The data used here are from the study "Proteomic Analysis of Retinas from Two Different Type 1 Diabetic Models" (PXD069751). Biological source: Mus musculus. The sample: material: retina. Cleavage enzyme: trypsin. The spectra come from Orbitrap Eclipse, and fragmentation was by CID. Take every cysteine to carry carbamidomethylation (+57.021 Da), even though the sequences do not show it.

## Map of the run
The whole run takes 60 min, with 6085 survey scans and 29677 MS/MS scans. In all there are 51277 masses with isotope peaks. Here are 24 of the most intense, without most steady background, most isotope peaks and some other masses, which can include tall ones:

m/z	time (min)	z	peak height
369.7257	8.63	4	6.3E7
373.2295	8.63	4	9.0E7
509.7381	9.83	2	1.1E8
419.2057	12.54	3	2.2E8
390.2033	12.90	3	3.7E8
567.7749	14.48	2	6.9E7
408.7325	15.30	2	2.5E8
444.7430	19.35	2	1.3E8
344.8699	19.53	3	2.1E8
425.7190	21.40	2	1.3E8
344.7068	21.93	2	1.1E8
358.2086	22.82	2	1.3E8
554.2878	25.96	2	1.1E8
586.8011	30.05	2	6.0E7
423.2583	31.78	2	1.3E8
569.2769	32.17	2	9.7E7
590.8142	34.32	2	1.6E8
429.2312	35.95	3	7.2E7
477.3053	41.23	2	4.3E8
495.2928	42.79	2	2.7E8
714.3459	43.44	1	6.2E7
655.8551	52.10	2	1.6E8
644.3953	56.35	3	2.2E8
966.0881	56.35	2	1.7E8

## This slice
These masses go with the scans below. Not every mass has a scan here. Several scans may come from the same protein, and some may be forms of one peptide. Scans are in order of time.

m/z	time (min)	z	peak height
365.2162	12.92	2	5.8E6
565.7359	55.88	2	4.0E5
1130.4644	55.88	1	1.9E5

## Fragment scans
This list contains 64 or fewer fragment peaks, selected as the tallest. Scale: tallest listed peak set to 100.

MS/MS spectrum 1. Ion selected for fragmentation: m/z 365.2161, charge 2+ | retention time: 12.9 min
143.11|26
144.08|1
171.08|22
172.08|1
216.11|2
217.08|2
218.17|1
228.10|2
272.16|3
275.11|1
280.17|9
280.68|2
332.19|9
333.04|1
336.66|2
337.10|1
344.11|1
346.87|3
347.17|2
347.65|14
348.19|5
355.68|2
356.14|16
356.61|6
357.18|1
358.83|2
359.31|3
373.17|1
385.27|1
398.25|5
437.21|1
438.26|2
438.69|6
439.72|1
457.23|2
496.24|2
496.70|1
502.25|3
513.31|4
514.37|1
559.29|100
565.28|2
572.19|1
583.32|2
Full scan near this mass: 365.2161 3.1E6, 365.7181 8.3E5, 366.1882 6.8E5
ID: GILNGQK, probability 60%
Protein: Tyrosine-protein kinase BAZ1B (Baz1b, Q9Z277), if the peptide is right
Fragment annotation:
ion	m/z
y3	332.19
y5++	280.17
b4	398.25
b6	583.32
y5++ 13C	280.68

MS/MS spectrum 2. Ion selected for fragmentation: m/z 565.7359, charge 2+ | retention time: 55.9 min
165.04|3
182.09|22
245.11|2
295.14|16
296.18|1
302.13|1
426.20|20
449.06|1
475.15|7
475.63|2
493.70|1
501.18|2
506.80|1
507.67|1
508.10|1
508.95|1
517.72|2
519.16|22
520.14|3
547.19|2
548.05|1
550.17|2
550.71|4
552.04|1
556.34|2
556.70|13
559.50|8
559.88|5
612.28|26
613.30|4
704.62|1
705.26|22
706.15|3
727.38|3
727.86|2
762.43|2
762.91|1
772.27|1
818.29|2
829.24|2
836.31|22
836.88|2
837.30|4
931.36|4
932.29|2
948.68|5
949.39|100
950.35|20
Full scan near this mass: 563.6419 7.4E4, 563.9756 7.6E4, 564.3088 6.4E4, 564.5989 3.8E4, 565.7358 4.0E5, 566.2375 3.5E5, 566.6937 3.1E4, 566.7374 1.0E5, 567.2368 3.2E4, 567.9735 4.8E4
ID: VDSGCWMLY, probability 98%
Protein: Gamma-crystallin C (Crygc, Q61597) (or a close relative)
Fragment annotation:
ion	m/z
b8	949.39
y4	612.28
b6	705.26
b7	836.31
y1	182.09
y3	426.20
b8-H2O	931.36
b7 13C	837.30
b5-H2O	501.18
b7-H2O	818.29
b3	302.13

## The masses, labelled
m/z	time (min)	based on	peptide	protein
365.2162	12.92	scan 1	GILNGQK (uncertain)	Baz1b, if the peptide is right
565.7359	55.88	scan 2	VDSGCWMLY	Crygc (or a close relative)
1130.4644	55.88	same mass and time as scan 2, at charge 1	VDSGCWMLY	Crygc (or a close relative)